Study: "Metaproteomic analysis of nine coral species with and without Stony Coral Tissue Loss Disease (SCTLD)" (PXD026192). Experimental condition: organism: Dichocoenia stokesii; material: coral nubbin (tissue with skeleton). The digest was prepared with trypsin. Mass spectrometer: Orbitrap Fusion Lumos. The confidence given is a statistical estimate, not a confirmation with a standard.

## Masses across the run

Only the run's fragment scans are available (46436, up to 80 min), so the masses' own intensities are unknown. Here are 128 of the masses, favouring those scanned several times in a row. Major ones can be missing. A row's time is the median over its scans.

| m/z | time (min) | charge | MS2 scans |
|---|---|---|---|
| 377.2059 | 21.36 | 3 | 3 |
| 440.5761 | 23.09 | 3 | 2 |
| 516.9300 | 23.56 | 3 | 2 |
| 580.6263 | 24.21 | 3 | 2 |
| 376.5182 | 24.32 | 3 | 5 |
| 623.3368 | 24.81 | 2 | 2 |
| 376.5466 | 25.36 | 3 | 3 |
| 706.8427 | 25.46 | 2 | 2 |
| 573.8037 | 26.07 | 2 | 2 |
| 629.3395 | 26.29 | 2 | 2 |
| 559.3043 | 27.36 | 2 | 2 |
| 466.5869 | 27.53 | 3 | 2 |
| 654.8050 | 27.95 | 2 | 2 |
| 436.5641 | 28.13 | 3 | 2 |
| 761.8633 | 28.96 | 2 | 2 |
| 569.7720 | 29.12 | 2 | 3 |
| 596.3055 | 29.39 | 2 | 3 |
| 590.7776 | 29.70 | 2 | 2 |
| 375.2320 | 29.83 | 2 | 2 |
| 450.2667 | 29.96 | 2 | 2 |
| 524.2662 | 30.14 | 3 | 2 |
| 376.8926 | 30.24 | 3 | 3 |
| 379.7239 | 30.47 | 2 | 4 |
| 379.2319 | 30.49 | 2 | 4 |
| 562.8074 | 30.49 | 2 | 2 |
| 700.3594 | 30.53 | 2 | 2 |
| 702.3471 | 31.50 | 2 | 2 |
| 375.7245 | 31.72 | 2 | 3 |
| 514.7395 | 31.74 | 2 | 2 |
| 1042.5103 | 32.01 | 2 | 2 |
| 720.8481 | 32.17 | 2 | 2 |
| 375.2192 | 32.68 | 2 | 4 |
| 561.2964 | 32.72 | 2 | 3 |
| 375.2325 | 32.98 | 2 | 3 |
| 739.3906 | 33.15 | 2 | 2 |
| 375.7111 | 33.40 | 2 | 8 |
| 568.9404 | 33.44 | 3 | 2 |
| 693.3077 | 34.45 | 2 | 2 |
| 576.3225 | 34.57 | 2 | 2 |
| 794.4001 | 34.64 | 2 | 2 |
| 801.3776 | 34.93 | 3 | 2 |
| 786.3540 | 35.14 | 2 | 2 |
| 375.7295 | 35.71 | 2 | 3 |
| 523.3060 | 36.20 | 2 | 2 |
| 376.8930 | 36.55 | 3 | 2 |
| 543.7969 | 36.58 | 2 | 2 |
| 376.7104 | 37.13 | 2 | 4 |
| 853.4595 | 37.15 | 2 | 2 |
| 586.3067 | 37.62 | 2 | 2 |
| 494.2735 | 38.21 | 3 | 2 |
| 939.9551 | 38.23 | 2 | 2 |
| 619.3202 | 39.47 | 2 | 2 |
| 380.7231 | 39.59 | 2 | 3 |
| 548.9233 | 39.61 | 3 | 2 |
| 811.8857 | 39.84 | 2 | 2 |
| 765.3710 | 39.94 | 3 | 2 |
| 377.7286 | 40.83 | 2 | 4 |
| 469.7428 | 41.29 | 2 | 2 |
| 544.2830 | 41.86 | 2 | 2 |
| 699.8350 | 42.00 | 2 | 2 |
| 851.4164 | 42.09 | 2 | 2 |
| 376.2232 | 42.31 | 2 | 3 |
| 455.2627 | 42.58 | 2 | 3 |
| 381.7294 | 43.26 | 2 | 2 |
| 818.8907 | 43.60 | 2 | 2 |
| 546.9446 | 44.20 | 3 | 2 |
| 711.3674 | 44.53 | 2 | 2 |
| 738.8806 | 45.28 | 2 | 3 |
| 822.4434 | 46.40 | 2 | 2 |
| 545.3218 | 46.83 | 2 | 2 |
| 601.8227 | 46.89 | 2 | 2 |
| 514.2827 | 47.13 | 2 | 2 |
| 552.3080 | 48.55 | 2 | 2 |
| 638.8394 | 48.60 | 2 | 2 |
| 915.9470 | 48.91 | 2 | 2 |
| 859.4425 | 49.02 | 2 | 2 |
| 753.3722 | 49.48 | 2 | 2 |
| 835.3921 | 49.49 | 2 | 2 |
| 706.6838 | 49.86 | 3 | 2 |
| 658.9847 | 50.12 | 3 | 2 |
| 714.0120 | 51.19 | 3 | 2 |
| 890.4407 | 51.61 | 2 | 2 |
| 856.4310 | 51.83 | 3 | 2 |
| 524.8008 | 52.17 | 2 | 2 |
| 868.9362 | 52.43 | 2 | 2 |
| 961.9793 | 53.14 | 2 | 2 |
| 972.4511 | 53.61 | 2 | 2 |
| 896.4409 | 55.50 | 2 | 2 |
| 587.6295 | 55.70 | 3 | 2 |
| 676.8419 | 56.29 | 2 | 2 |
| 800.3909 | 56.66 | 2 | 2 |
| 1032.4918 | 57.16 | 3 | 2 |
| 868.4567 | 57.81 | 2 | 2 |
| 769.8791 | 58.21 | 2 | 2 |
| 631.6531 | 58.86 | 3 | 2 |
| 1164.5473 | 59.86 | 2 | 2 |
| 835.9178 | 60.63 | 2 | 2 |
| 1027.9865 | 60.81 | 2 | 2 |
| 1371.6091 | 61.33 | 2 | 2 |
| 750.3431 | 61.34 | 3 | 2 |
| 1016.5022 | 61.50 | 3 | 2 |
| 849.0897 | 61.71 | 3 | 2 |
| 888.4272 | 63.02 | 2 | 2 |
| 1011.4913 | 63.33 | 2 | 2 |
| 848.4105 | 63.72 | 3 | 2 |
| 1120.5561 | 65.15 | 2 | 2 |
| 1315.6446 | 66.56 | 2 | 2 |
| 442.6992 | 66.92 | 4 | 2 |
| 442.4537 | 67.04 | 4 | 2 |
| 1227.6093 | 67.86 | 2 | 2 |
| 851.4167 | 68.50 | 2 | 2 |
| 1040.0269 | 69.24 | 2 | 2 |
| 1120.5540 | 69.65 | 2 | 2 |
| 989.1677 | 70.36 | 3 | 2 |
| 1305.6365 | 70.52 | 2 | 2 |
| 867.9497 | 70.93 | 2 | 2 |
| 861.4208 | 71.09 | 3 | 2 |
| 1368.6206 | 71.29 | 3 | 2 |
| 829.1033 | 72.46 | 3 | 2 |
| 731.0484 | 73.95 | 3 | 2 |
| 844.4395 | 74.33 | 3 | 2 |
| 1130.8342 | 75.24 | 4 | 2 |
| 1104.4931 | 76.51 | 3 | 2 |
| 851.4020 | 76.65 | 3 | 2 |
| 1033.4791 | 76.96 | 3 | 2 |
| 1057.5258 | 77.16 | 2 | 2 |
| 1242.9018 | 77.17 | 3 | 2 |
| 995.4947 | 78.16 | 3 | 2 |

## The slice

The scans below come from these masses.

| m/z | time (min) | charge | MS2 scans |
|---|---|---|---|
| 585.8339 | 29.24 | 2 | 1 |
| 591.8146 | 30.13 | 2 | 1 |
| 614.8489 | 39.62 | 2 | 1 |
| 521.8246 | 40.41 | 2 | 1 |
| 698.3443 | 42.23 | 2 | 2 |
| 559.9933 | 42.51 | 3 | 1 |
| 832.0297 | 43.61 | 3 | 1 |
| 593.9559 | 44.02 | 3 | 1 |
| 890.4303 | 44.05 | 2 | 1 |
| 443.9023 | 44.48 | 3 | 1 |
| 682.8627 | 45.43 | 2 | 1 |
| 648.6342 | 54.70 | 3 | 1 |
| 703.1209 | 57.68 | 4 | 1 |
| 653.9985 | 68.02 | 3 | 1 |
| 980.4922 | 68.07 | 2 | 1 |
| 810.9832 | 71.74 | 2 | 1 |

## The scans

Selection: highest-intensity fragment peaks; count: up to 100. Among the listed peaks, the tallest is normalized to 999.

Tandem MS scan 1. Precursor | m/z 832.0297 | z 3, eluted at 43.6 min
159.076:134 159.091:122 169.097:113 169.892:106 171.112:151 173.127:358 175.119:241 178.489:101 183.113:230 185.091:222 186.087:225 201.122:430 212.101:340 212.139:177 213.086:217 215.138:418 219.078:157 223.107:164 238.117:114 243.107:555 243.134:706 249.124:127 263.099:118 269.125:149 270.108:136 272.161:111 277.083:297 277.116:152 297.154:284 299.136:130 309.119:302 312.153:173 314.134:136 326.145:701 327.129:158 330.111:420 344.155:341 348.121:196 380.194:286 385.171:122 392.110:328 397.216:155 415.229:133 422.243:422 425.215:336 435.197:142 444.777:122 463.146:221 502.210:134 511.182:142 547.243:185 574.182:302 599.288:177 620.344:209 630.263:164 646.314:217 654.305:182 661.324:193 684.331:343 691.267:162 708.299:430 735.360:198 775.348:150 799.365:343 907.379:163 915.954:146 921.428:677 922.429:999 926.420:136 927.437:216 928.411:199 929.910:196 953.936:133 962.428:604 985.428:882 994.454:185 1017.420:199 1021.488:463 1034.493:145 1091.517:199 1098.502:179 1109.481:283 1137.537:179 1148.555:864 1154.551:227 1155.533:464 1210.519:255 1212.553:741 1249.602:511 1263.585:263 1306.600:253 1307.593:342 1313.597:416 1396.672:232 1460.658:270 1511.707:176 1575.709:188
Best candidate: GGQTIEAMEDFTGGLGEDFDM[Oxidation]KK at M+2 (confidence 0.90)
Peak annotations: y8-CH4SO iso1 922.429 | y8 985.428 | y11-CH4SO 1148.555 | y11 1212.553 | b4-H2O 326.145 | y8-CH4SO 921.428 | b3 243.107 | y12-CH4SO 1249.602 | y10 1155.533 | y3 422.243 | y12 1313.597 | y6 799.365 | y5 684.331 | b4 344.155 | y13 1460.658 | y13-CH4SO 1396.672 | y7 928.411 | y6-CH4SO 735.360 | y14 1575.709 | y9 1098.502 | y10-H2O 1137.537 | y14-CH4SO 1511.707 | b4-NH3 327.129

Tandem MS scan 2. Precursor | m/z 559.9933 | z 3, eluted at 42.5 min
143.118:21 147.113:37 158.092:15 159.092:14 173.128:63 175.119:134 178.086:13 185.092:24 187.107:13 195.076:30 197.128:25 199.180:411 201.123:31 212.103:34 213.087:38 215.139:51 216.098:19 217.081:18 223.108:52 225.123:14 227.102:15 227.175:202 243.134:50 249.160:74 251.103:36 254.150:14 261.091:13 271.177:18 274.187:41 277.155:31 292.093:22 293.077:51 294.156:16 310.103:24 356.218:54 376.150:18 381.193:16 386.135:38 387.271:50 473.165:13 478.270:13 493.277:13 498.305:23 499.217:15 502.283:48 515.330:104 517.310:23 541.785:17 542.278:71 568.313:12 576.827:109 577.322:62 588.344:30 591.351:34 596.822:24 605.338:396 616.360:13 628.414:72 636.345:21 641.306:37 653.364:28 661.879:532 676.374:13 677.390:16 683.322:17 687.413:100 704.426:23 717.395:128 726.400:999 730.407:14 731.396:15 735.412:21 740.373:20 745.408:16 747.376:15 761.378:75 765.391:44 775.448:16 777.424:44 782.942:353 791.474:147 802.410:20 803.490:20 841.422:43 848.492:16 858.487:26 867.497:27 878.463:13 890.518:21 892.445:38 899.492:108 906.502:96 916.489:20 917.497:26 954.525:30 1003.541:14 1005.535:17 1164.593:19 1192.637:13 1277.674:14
Best candidate: LLELGPRPDVATQIR (confidence 0.99)
Peak annotations: y13++ 726.400 | y12++ 661.879 | a2 199.180 | y11++ 605.338 | y14++ 782.942 | b2 227.175 | y1 175.119 | y13-H2O++ 717.395 | y10++ 576.827 | y8 899.492 | y6 687.413 | b3 356.218 | internal-LE-CO 215.139 | internal-LE 243.134 | internal-PD 213.087 | y5 588.344 | y12-NH3++ 653.364 | y11-NH3++ 596.822 | internal-PD-CO 185.092 | y4 517.310 | internal-PRPDVA 636.345 | y2-NH3 271.177 | y1-NH3 158.092 | internal-LE-H2O 225.123 | y11-NH3 1192.637 | y10-NH3++ 568.313

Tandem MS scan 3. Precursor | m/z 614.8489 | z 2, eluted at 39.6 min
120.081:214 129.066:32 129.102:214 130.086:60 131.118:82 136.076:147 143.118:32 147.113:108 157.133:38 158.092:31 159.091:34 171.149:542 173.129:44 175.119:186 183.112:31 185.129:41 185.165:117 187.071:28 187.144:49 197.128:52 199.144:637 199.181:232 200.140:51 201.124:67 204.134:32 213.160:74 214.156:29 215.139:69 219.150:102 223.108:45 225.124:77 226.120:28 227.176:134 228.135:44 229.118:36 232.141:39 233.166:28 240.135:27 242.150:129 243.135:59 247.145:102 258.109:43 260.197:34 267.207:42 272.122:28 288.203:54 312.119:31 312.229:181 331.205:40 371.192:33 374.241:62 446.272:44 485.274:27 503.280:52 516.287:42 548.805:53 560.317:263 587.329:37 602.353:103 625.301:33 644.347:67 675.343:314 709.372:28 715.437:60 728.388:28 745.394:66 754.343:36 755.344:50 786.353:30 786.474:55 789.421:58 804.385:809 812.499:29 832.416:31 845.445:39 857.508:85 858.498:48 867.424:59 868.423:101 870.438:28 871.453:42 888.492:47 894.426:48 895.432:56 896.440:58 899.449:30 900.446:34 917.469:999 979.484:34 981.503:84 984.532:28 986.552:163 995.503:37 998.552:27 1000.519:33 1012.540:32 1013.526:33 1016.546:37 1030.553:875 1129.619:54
Best candidate: IQEAAIVENLK at M+1 (confidence 0.90)
Peak annotations: y1-H2O 129.102 | y9 986.552 | b2 242.150 | y1 147.113 | y5 602.353 | y8 857.508 | b2-NH3 225.124 | y3 374.241 | y1-NH3 130.086 | y6 715.437 | y7 786.474 | y10-H2O++ 548.805 | y4 503.280 | y2 260.197 | b3 371.192 | a2 214.156 | y4-H2O 485.274

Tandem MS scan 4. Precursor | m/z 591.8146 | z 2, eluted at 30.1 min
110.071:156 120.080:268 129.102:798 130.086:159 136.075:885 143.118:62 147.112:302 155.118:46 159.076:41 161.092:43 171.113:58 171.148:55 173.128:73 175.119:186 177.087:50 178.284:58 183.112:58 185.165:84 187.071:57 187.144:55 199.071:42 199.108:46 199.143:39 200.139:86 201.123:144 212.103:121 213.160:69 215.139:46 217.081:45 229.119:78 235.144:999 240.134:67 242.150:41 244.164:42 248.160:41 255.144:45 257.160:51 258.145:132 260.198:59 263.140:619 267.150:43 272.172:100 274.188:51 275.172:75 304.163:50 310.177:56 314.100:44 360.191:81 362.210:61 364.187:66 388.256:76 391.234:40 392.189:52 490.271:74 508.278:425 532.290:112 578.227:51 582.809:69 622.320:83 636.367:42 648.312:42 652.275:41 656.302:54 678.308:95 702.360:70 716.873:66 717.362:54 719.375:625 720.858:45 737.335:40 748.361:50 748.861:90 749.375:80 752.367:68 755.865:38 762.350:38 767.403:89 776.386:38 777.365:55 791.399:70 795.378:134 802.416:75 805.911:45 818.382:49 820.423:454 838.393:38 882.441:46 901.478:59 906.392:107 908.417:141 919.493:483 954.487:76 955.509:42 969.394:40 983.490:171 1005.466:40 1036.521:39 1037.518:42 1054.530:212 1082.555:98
Best candidate: KATDMTFLQK (confidence 0.99)
Peak annotations: y1-H2O 129.102 | y1 147.112 | imm F 120.080 | y9 1054.530 | y8 983.490 | y1-NH3 130.086 | b7 795.378 | y2-NH3 258.145 | y6 767.403 | b2 200.139 | y3 388.256 | y2 275.172 | parent-H2O++ 582.809 | b2-NH3 183.112 | y5-NH3++ 310.177 | b7-H2O 777.365 | y2-H2O 257.160 | y7 882.441 | b6 648.312 | b9 iso1 1037.518 | y5 636.367 | b9 1036.521

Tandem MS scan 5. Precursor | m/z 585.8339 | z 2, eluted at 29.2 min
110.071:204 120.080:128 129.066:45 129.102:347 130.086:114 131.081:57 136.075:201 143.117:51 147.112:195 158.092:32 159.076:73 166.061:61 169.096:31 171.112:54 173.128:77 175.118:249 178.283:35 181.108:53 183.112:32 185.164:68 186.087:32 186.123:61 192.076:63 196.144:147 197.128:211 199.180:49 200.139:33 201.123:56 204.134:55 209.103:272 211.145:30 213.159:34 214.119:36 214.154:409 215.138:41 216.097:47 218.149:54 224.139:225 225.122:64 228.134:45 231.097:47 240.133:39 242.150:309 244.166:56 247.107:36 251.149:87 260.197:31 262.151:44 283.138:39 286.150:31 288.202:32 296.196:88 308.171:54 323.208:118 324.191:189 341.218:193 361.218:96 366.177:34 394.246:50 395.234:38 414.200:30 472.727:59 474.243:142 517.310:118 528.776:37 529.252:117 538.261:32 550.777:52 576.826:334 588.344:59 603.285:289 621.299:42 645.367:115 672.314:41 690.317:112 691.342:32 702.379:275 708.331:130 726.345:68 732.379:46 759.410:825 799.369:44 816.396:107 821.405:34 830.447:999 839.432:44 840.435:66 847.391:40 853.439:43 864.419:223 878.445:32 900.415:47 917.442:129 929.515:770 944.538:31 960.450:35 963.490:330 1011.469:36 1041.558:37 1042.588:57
Best candidate: QLVAGGGAGVVSR (confidence 0.99)
Peak annotations: y10 830.447 | y9 759.410 | y11 929.515 | a2 214.154 | parent-H2O++ 576.826 | b2 242.150 | y1 175.118 | b2-H2O 224.139 | b3 341.218 | b3-NH3 324.191 | y5 517.310 | b3-H2O 323.208 | y7 645.367 | y3 361.218 | internal-LV-CO 185.164 | b2-NH3 225.122 | y6 588.344 | internal-VA 171.112 | internal-VA-CO 143.117 | b4-H2O 394.246 | internal-AG 129.066 | internal-VAG 228.134 | y2 262.151 | internal-LV 213.159 | y1-NH3 158.092 | internal-AGG 186.087
Probable second peptide in the scan: IHDATTSITNVENANR, charge 3, m/z 585.96; its peaks: b2 251.149 | b3 366.177 | y4 474.243 | b5 538.261 | y5 603.285 | b7 726.345 | y7 816.396 | y8 917.442

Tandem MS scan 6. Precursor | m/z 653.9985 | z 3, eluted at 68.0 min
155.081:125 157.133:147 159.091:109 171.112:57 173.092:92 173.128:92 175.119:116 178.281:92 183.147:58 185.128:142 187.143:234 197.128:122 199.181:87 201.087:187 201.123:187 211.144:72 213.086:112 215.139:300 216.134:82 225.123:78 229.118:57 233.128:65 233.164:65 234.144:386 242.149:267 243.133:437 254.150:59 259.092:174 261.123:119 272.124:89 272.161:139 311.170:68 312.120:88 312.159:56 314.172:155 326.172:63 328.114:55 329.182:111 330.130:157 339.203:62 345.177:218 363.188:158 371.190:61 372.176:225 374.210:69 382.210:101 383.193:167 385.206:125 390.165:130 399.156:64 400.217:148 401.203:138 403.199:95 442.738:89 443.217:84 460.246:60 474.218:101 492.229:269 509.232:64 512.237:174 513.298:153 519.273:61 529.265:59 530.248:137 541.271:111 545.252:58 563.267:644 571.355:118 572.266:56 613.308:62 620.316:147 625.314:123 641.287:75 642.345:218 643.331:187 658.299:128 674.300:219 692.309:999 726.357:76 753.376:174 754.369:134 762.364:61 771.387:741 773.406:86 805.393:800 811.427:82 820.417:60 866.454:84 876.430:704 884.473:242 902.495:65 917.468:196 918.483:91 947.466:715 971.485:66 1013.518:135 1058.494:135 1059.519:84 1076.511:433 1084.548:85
Best candidate: LQSALEEIEAALEAEESK (confidence 0.99)
Peak annotations: y6 692.309 | y7 805.393 | b7 771.387 | y9 947.466 | y8 876.430 | y5 563.267 | internal-LE 243.133 | y10 1076.511 | y2 234.144 | internal-LE-CO 215.139 | y4 492.229 | b2 242.149 | b8 884.473 | internal-LEE 372.176 | y6-H2O 674.300 | y3-H2O 345.177 | b6 642.345 | internal-EA 201.087 | internal-EE 259.092 | b7-H2O 753.376 | b4-NH3 383.193 | y3 363.188 | internal-EAE 330.130 | internal-ALE 314.172 | b5 513.298 | b4 400.217 | internal-AL-CO 157.133 | internal-AL 185.128 | internal-SAL 272.161 | internal-SALE 401.203 | y10-NH3++ 530.248 | b9 1013.518 | y10-H2O 1058.494 | b7-NH3 754.369 | internal-IEAA 385.206 | b6-NH3 625.314 | b3 329.182 | b4-H2O 382.210 | y4-H2O 474.218 | y7++ 403.199 | y3-H2O++ 173.092 | internal-EAA 272.124 | internal-EAE-H2O 312.120 | b10 1084.548 | b8-H2O 866.454 | y2-H2O 216.134 | b2-NH3 225.123 | b3-H2O 311.170 | internal-SAL-H2O 254.150 | y5-H2O 545.252 | b3-NH3 312.159

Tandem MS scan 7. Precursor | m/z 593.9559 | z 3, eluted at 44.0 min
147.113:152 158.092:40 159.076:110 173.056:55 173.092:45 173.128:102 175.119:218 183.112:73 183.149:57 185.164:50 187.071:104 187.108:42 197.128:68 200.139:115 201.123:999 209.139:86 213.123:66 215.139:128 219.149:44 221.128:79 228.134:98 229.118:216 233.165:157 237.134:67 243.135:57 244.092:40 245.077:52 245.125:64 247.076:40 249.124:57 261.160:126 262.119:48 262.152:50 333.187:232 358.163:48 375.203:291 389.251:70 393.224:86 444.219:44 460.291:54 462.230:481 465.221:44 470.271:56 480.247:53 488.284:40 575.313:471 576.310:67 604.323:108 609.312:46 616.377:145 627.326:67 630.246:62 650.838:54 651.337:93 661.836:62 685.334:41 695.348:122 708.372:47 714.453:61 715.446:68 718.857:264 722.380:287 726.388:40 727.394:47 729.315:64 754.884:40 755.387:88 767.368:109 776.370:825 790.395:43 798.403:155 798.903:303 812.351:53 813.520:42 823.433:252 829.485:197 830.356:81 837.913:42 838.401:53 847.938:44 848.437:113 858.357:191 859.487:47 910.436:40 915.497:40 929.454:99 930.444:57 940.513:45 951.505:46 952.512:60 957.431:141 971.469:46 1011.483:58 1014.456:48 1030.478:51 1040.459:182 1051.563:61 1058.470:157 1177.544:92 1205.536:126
Best candidate: DLDNDREVTFLEASR (confidence 0.99)
Peak annotations: a2 201.123 | y13++ 776.370 | y4 462.230 | y5 575.313 | y6 722.380 | y12++ 718.857 | y7 823.433 | y3 333.187 | y1 175.119 | b2 229.118 | b7 858.357 | b9-H2O 1040.459 | internal-FL-CO 233.165 | b9 1058.470 | b8 957.431 | internal-LE-CO 215.139 | internal-FL 261.160 | b10 1205.536 | internal-AS 159.076 | y13-H2O++ 767.368 | y10++ 604.323 | a10 1177.544 | a7 830.356 | internal-TF-CO 221.128 | b6 729.315 | y2-NH3 245.125 | y11++ 661.836 | internal-TF 249.124 | internal-LE 243.135 | a9 1030.478 | y2 262.152 | y4-H2O 444.219 | y1-NH3 158.092

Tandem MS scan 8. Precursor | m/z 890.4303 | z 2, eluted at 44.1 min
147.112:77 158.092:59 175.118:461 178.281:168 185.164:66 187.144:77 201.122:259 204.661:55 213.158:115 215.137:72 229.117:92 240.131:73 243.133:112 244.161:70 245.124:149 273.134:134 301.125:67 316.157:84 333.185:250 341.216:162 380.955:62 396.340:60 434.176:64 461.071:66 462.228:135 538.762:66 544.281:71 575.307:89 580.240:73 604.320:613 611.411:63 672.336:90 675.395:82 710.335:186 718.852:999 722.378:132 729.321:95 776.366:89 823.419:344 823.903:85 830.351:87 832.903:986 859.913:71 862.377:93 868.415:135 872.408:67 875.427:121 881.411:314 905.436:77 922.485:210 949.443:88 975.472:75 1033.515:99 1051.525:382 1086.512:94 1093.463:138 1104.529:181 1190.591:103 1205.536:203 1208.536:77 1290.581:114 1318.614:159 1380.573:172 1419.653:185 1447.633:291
Same neutral mass as scan 7, in a different charge state and at about the same time. The peaks in common include that scan's y3, y4, y5, y6, y7, y10++, y12++ and y13++.
Best candidate: DLDNDREVTFLEASR (confidence 0.99)
Peak annotations: y12++ 718.852 | y14++ 832.903 | y10++ 604.320 | y1 175.118 | y9 1051.525 | y7 823.419 | parent-H2O++ 881.411 | b12 1447.633 | a2 201.122 | y3 333.185 | y8 922.485 | b10 1205.536 | y12-NH3++ 710.335 | y12-NH3 1419.653 | b11 1318.614 | y2-NH3 245.124 | y4 462.228 | y6 722.378 | internal-LE 243.133 | y10-NH3 1190.591 | y9-H2O 1033.515 | b6 729.321 | b2 229.117 | y13++ 776.366 | y5 575.307 | y14-H2O++ 823.903 | y3-NH3 316.157 | internal-LE-CO 215.137 | y1-NH3 158.092

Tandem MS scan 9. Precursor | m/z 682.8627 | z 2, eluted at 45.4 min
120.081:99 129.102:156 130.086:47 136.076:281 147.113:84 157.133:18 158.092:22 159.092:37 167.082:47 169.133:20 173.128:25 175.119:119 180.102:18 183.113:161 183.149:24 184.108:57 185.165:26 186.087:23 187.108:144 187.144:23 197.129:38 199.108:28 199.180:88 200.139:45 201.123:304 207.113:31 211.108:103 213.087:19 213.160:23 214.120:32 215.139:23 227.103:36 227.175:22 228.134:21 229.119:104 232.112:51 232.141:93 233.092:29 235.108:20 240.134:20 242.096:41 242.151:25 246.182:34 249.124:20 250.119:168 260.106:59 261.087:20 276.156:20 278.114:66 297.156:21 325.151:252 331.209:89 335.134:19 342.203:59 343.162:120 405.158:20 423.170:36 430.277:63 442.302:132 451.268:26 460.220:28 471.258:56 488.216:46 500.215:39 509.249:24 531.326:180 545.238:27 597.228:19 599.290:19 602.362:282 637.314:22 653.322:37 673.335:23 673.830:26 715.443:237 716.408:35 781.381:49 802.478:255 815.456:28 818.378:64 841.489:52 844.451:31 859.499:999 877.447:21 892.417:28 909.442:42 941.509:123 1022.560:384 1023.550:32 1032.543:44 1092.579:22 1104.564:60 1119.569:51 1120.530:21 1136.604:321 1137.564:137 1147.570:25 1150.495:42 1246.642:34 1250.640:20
Best candidate: unidentified

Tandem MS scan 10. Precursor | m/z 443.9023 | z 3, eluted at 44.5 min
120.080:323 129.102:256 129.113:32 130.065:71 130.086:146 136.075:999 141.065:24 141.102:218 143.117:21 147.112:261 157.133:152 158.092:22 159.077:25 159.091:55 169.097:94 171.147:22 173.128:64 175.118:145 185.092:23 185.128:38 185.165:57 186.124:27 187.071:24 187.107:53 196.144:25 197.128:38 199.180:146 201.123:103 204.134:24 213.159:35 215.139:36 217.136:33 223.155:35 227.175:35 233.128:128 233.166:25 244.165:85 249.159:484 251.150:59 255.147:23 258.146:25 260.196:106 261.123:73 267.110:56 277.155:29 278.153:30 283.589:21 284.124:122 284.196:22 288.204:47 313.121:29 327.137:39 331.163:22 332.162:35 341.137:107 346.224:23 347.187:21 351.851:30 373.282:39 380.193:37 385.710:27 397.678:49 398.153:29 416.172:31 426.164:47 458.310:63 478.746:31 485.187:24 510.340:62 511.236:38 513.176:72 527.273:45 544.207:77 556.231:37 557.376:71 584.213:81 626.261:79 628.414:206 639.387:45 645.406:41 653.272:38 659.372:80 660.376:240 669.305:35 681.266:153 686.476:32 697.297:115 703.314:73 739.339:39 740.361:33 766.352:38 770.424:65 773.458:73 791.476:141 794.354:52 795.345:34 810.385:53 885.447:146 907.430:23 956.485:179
Best candidate: LYPADMQ[Deamidated]HLLK (confidence 0.99)
Peak annotations: imm Y 136.075 | a2 249.159 | y1 147.112 | y1-H2O 129.102 | y8 956.485 | internal-PADMQ[Deamidated]H 681.266 | y1-NH3 130.086 | y7 885.447 | internal-PAD 284.124 | y2 260.196 | internal-PADMQ[Deamidated] 544.207 | internal-DMQ[Deamidated]H 513.176 | y6 770.424 | y4 510.340 | y9++ 527.273 | y5 639.387 | y3 373.282 | internal-MQ[Deamidated]HL 511.236 | internal-Q[Deamidated]HL 380.193 | internal-YPA 332.162 | y8++ 478.746 | y9+++ 351.851 | b2 277.155 | y6++ 385.710

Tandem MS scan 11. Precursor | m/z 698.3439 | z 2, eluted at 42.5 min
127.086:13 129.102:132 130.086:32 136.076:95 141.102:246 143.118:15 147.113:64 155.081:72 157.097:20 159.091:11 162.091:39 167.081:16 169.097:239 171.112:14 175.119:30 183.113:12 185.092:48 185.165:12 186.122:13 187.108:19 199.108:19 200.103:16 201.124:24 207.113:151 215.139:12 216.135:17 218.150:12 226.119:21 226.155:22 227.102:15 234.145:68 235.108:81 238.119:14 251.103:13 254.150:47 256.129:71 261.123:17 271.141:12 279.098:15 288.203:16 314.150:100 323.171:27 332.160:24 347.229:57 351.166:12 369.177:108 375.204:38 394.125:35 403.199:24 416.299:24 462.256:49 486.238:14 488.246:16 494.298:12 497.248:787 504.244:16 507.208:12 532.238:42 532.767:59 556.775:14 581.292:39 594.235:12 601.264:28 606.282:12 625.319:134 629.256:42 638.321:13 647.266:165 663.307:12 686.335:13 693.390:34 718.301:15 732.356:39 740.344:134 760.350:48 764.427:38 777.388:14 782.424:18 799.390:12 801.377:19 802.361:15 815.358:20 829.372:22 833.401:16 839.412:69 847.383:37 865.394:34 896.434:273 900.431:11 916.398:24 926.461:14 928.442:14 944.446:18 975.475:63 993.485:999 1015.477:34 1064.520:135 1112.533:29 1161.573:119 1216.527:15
Best candidate: unassigned

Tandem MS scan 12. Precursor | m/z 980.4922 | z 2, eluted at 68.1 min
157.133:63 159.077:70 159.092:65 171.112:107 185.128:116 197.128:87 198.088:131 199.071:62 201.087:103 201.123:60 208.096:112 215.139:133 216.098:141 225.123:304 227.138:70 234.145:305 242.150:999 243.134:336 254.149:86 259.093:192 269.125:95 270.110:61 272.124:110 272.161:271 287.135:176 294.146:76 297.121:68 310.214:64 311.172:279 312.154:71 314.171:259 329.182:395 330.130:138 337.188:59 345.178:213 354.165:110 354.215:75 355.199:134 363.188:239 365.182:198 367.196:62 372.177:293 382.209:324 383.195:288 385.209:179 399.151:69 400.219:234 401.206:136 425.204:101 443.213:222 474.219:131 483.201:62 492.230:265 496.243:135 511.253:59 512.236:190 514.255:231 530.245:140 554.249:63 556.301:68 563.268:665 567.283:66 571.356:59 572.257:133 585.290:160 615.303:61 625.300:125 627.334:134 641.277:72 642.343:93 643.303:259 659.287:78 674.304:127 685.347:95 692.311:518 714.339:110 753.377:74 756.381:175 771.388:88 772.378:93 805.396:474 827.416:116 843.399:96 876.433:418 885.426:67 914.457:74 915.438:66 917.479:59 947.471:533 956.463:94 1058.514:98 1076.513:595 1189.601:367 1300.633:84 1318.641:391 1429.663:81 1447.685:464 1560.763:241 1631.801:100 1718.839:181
The same neutral mass as scan 6, at another charge and at about the same time. The peaks in common include scan 6's y3, y4, y5, y6, y7, y8, y9 and y10.
Best candidate: LQSALEEIEAALEAEESK (confidence 0.99)
Peak annotations: b2 242.150 | y5 563.268 | y10 1076.513 | y9 947.471 | y6 692.311 | y7 805.396 | y13 1447.685 | y8 876.433 | b3 329.182 | y12 1318.641 | y11 1189.601 | internal-LE 243.134 | b4-H2O 382.209 | y2 234.145 | b2-NH3 225.123 | internal-LEE 372.177 | b4-NH3 383.195 | b3-H2O 311.172 | internal-SAL 272.161 | y4 492.230 | internal-ALE 314.171 | y14 1560.763 | y3 363.188 | b4 400.219 | internal-ALEE 443.213 | y3-H2O 345.178 | internal-EE 259.093 | y16 1718.839 | internal-IEAA 385.209 | internal-QSA 287.135 | internal-QS 216.098 | y10-NH3++ 530.245 | internal-EAE 330.130 | internal-SALE 401.206 | internal-LE-CO 215.139 | y4-H2O 474.219 | internal-QS-H2O 198.088 | y6-H2O 674.304 | internal-AL 185.128 | internal-EAA 272.124 | internal-LEE-H2O 354.165 | internal-EA 201.087 | y15 1631.801 | internal-QSA-H2O 269.125 | b6 642.343 | y14-NH3++ 772.378 | b7 771.388 | internal-SAL-H2O 254.149 | y12-H2O 1300.633 | y13-H2O 1429.663 | b7-H2O 753.377 | b3-NH3 312.154 | internal-SA 159.077 | y17-NH3++ 915.438 | internal-AL-CO 157.133

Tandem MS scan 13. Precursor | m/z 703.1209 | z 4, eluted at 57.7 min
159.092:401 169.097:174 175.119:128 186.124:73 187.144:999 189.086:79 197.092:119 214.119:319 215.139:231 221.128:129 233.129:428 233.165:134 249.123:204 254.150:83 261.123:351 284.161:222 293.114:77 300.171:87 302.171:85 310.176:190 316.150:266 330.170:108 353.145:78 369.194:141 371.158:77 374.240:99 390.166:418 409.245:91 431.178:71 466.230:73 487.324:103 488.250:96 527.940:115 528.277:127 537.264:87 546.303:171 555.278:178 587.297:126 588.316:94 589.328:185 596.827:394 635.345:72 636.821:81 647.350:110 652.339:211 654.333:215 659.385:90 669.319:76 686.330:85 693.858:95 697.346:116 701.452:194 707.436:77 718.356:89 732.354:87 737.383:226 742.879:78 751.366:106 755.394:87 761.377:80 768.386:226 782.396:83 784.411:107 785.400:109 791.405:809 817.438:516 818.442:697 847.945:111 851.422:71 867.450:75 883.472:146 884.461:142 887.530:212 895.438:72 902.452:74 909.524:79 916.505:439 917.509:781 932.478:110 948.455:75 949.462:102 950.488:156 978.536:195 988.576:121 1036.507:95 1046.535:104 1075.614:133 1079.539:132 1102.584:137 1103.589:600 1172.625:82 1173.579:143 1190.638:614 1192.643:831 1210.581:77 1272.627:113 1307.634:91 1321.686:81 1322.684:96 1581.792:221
Best candidate: VNPDGTLAVTFIPYEPGEHLIHVYK (confidence 0.99)
Peak annotations: y10 1192.643 | y13++ 791.405 | internal-PYE 390.166 | y10++ 596.827 | b2 214.119 | b8 768.386 | y13 1581.792 | y11-H2O++ 652.339 | y2 310.176 | internal-PDGTLA 555.278 | y4 546.303 | b10-H2O 950.488 | y13+++ iso1 528.277 | b2-NH3 197.092 | b7 697.346 | y13+++ 527.940 | y14++ 847.945 | internal-PGEHLI 647.350 | b8-NH3 751.366 | y11 iso1 1322.684 | y10-NH3++ 588.316 | y3 409.245 | y5 659.385 | y13-H2O++ 782.396 | y11 1321.686 | y7 909.524 | y12++ 742.879 | internal-PDGT 371.158 | b9 867.450 | a2 186.124

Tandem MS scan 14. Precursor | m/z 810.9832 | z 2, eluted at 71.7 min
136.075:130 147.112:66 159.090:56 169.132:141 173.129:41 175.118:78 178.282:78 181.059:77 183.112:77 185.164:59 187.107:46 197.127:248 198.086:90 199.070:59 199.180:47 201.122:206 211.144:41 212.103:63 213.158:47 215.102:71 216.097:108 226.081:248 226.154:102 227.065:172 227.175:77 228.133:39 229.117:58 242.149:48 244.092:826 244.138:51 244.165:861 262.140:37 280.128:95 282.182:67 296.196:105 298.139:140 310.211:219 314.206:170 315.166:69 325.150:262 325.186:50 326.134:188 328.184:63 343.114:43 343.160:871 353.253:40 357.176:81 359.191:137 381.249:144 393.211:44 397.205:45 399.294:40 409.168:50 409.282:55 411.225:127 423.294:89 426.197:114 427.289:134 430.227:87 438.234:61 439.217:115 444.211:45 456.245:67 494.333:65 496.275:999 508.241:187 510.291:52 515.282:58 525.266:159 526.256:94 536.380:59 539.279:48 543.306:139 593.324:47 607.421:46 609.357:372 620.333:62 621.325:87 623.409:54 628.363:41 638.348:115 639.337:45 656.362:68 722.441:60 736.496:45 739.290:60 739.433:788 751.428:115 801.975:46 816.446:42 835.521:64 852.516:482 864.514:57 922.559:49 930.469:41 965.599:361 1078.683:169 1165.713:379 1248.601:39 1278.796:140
Best candidate: QDVLSLILPVLADPK (confidence 0.99)
Peak annotations: internal-PVLAD 496.275 | b3 343.160 | y2 244.165 | b2 244.092 | y7 739.433 | y8 852.516 | y11 1165.713 | y9 965.599 | b3-H2O 325.150 | b2-H2O 226.081 | internal-PV 197.127 | internal-LPV 310.211 | internal-LS 201.122 | b3-NH3 326.134 | b2-NH3 227.065 | internal-LSL 314.206 | y10 1078.683 | b5-H2O 525.266 | internal-PVLA 381.249 | internal-PV-CO 169.132 | y12 1278.796 | y5 543.306 | y3 359.191 | internal-LSLI 427.289 | b6-H2O 638.348 | b4-NH3 439.217 | b7-H2O 751.428 | a2 216.097 | internal-LSL-H2O 296.196 | y2-H2O 226.154 | internal-ILPV 423.294 | y4 430.227 | internal-LS-H2O 183.112 | internal-LI 227.175 | internal-DV 215.102 | a3 315.166 | b6 656.362 | b4 456.245 | y1 147.112 | internal-DVL 328.184 | b4-H2O 438.234 | internal-VL-CO 185.164 | b8-H2O 864.514 | internal-LI-CO 199.180 | internal-VL 213.158 | internal-PVLADP 593.324 | internal-DV-CO 187.107 | parent-H2O++ 801.975 | internal-LADP 397.205 | b6-NH3 639.337 | internal-LP 211.144 | internal-LS-CO 173.129 | a6 628.363

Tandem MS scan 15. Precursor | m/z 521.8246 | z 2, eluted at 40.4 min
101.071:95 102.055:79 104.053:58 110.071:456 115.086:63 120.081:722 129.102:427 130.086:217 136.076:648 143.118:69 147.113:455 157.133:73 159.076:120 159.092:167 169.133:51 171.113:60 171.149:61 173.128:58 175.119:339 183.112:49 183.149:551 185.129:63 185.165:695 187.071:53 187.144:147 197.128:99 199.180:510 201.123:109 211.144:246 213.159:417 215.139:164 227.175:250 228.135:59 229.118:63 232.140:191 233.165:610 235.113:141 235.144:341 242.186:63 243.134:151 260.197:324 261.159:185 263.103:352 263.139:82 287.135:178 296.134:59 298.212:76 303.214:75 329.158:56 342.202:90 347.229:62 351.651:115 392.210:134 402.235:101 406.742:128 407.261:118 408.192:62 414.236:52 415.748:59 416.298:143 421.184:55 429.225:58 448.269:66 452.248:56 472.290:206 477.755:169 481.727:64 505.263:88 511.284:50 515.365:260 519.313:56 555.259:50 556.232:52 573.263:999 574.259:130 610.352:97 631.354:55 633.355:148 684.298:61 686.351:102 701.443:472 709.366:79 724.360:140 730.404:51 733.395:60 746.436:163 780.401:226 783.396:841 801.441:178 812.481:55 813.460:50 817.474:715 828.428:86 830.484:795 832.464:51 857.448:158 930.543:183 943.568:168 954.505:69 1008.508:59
Best candidate: VLEWVLKR (confidence 0.98)
Peak annotations: y6 830.484 | a2 185.165 | y5 701.443 | b2 213.159 | y1 175.119 | y4 515.365 | y7++ 472.290 | y7 943.568 | imm W 159.092 | y3 416.298 | y6-H2O++ 406.742 | b3 342.202 | imm E 102.055 | y2 303.214 | y6++ 415.748 | y6-H2O 812.481 | y6-NH3 813.460

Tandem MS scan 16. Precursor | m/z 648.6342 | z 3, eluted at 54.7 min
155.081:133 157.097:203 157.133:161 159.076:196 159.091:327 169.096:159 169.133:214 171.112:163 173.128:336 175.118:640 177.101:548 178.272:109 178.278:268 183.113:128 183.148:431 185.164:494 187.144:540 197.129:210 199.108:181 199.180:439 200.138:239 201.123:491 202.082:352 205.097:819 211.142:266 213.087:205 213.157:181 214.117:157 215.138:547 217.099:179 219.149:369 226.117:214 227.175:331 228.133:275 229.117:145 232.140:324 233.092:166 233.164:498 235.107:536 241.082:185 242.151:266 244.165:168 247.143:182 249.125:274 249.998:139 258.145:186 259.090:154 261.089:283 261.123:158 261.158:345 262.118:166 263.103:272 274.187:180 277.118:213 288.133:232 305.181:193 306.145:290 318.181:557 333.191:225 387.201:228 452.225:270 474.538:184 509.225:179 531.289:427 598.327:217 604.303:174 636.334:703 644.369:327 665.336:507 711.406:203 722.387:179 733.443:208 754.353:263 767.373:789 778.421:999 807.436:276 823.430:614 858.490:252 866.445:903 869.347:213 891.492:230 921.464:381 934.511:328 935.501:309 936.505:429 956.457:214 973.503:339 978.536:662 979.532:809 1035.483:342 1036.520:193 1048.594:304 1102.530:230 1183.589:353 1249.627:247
Best candidate: unknown

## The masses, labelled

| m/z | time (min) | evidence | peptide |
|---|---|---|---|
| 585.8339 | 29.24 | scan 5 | QLVAGGGAGVVSR |
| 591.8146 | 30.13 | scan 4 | KATDMTFLQK |
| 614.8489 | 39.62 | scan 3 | IQEAAIVENLK at M+1 |
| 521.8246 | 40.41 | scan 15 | VLEWVLKR |
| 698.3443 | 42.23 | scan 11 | no label |
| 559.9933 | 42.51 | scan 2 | LLELGPRPDVATQIR |
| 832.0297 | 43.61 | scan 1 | GGQTIEAMEDFTGGLGEDFDM[Oxidation]KK at M+2 |
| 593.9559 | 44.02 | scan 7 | DLDNDREVTFLEASR |
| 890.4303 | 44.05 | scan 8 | DLDNDREVTFLEASR |
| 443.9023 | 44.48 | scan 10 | LYPADMQ[Deamidated]HLLK |
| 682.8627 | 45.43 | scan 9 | no label |
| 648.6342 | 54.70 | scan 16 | no label |
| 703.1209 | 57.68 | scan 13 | VNPDGTLAVTFIPYEPGEHLIHVYK |
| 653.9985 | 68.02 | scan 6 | LQSALEEIEAALEAEESK |
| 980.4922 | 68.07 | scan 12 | LQSALEEIEAALEAEESK |
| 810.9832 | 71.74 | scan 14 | QDVLSLILPVLADPK |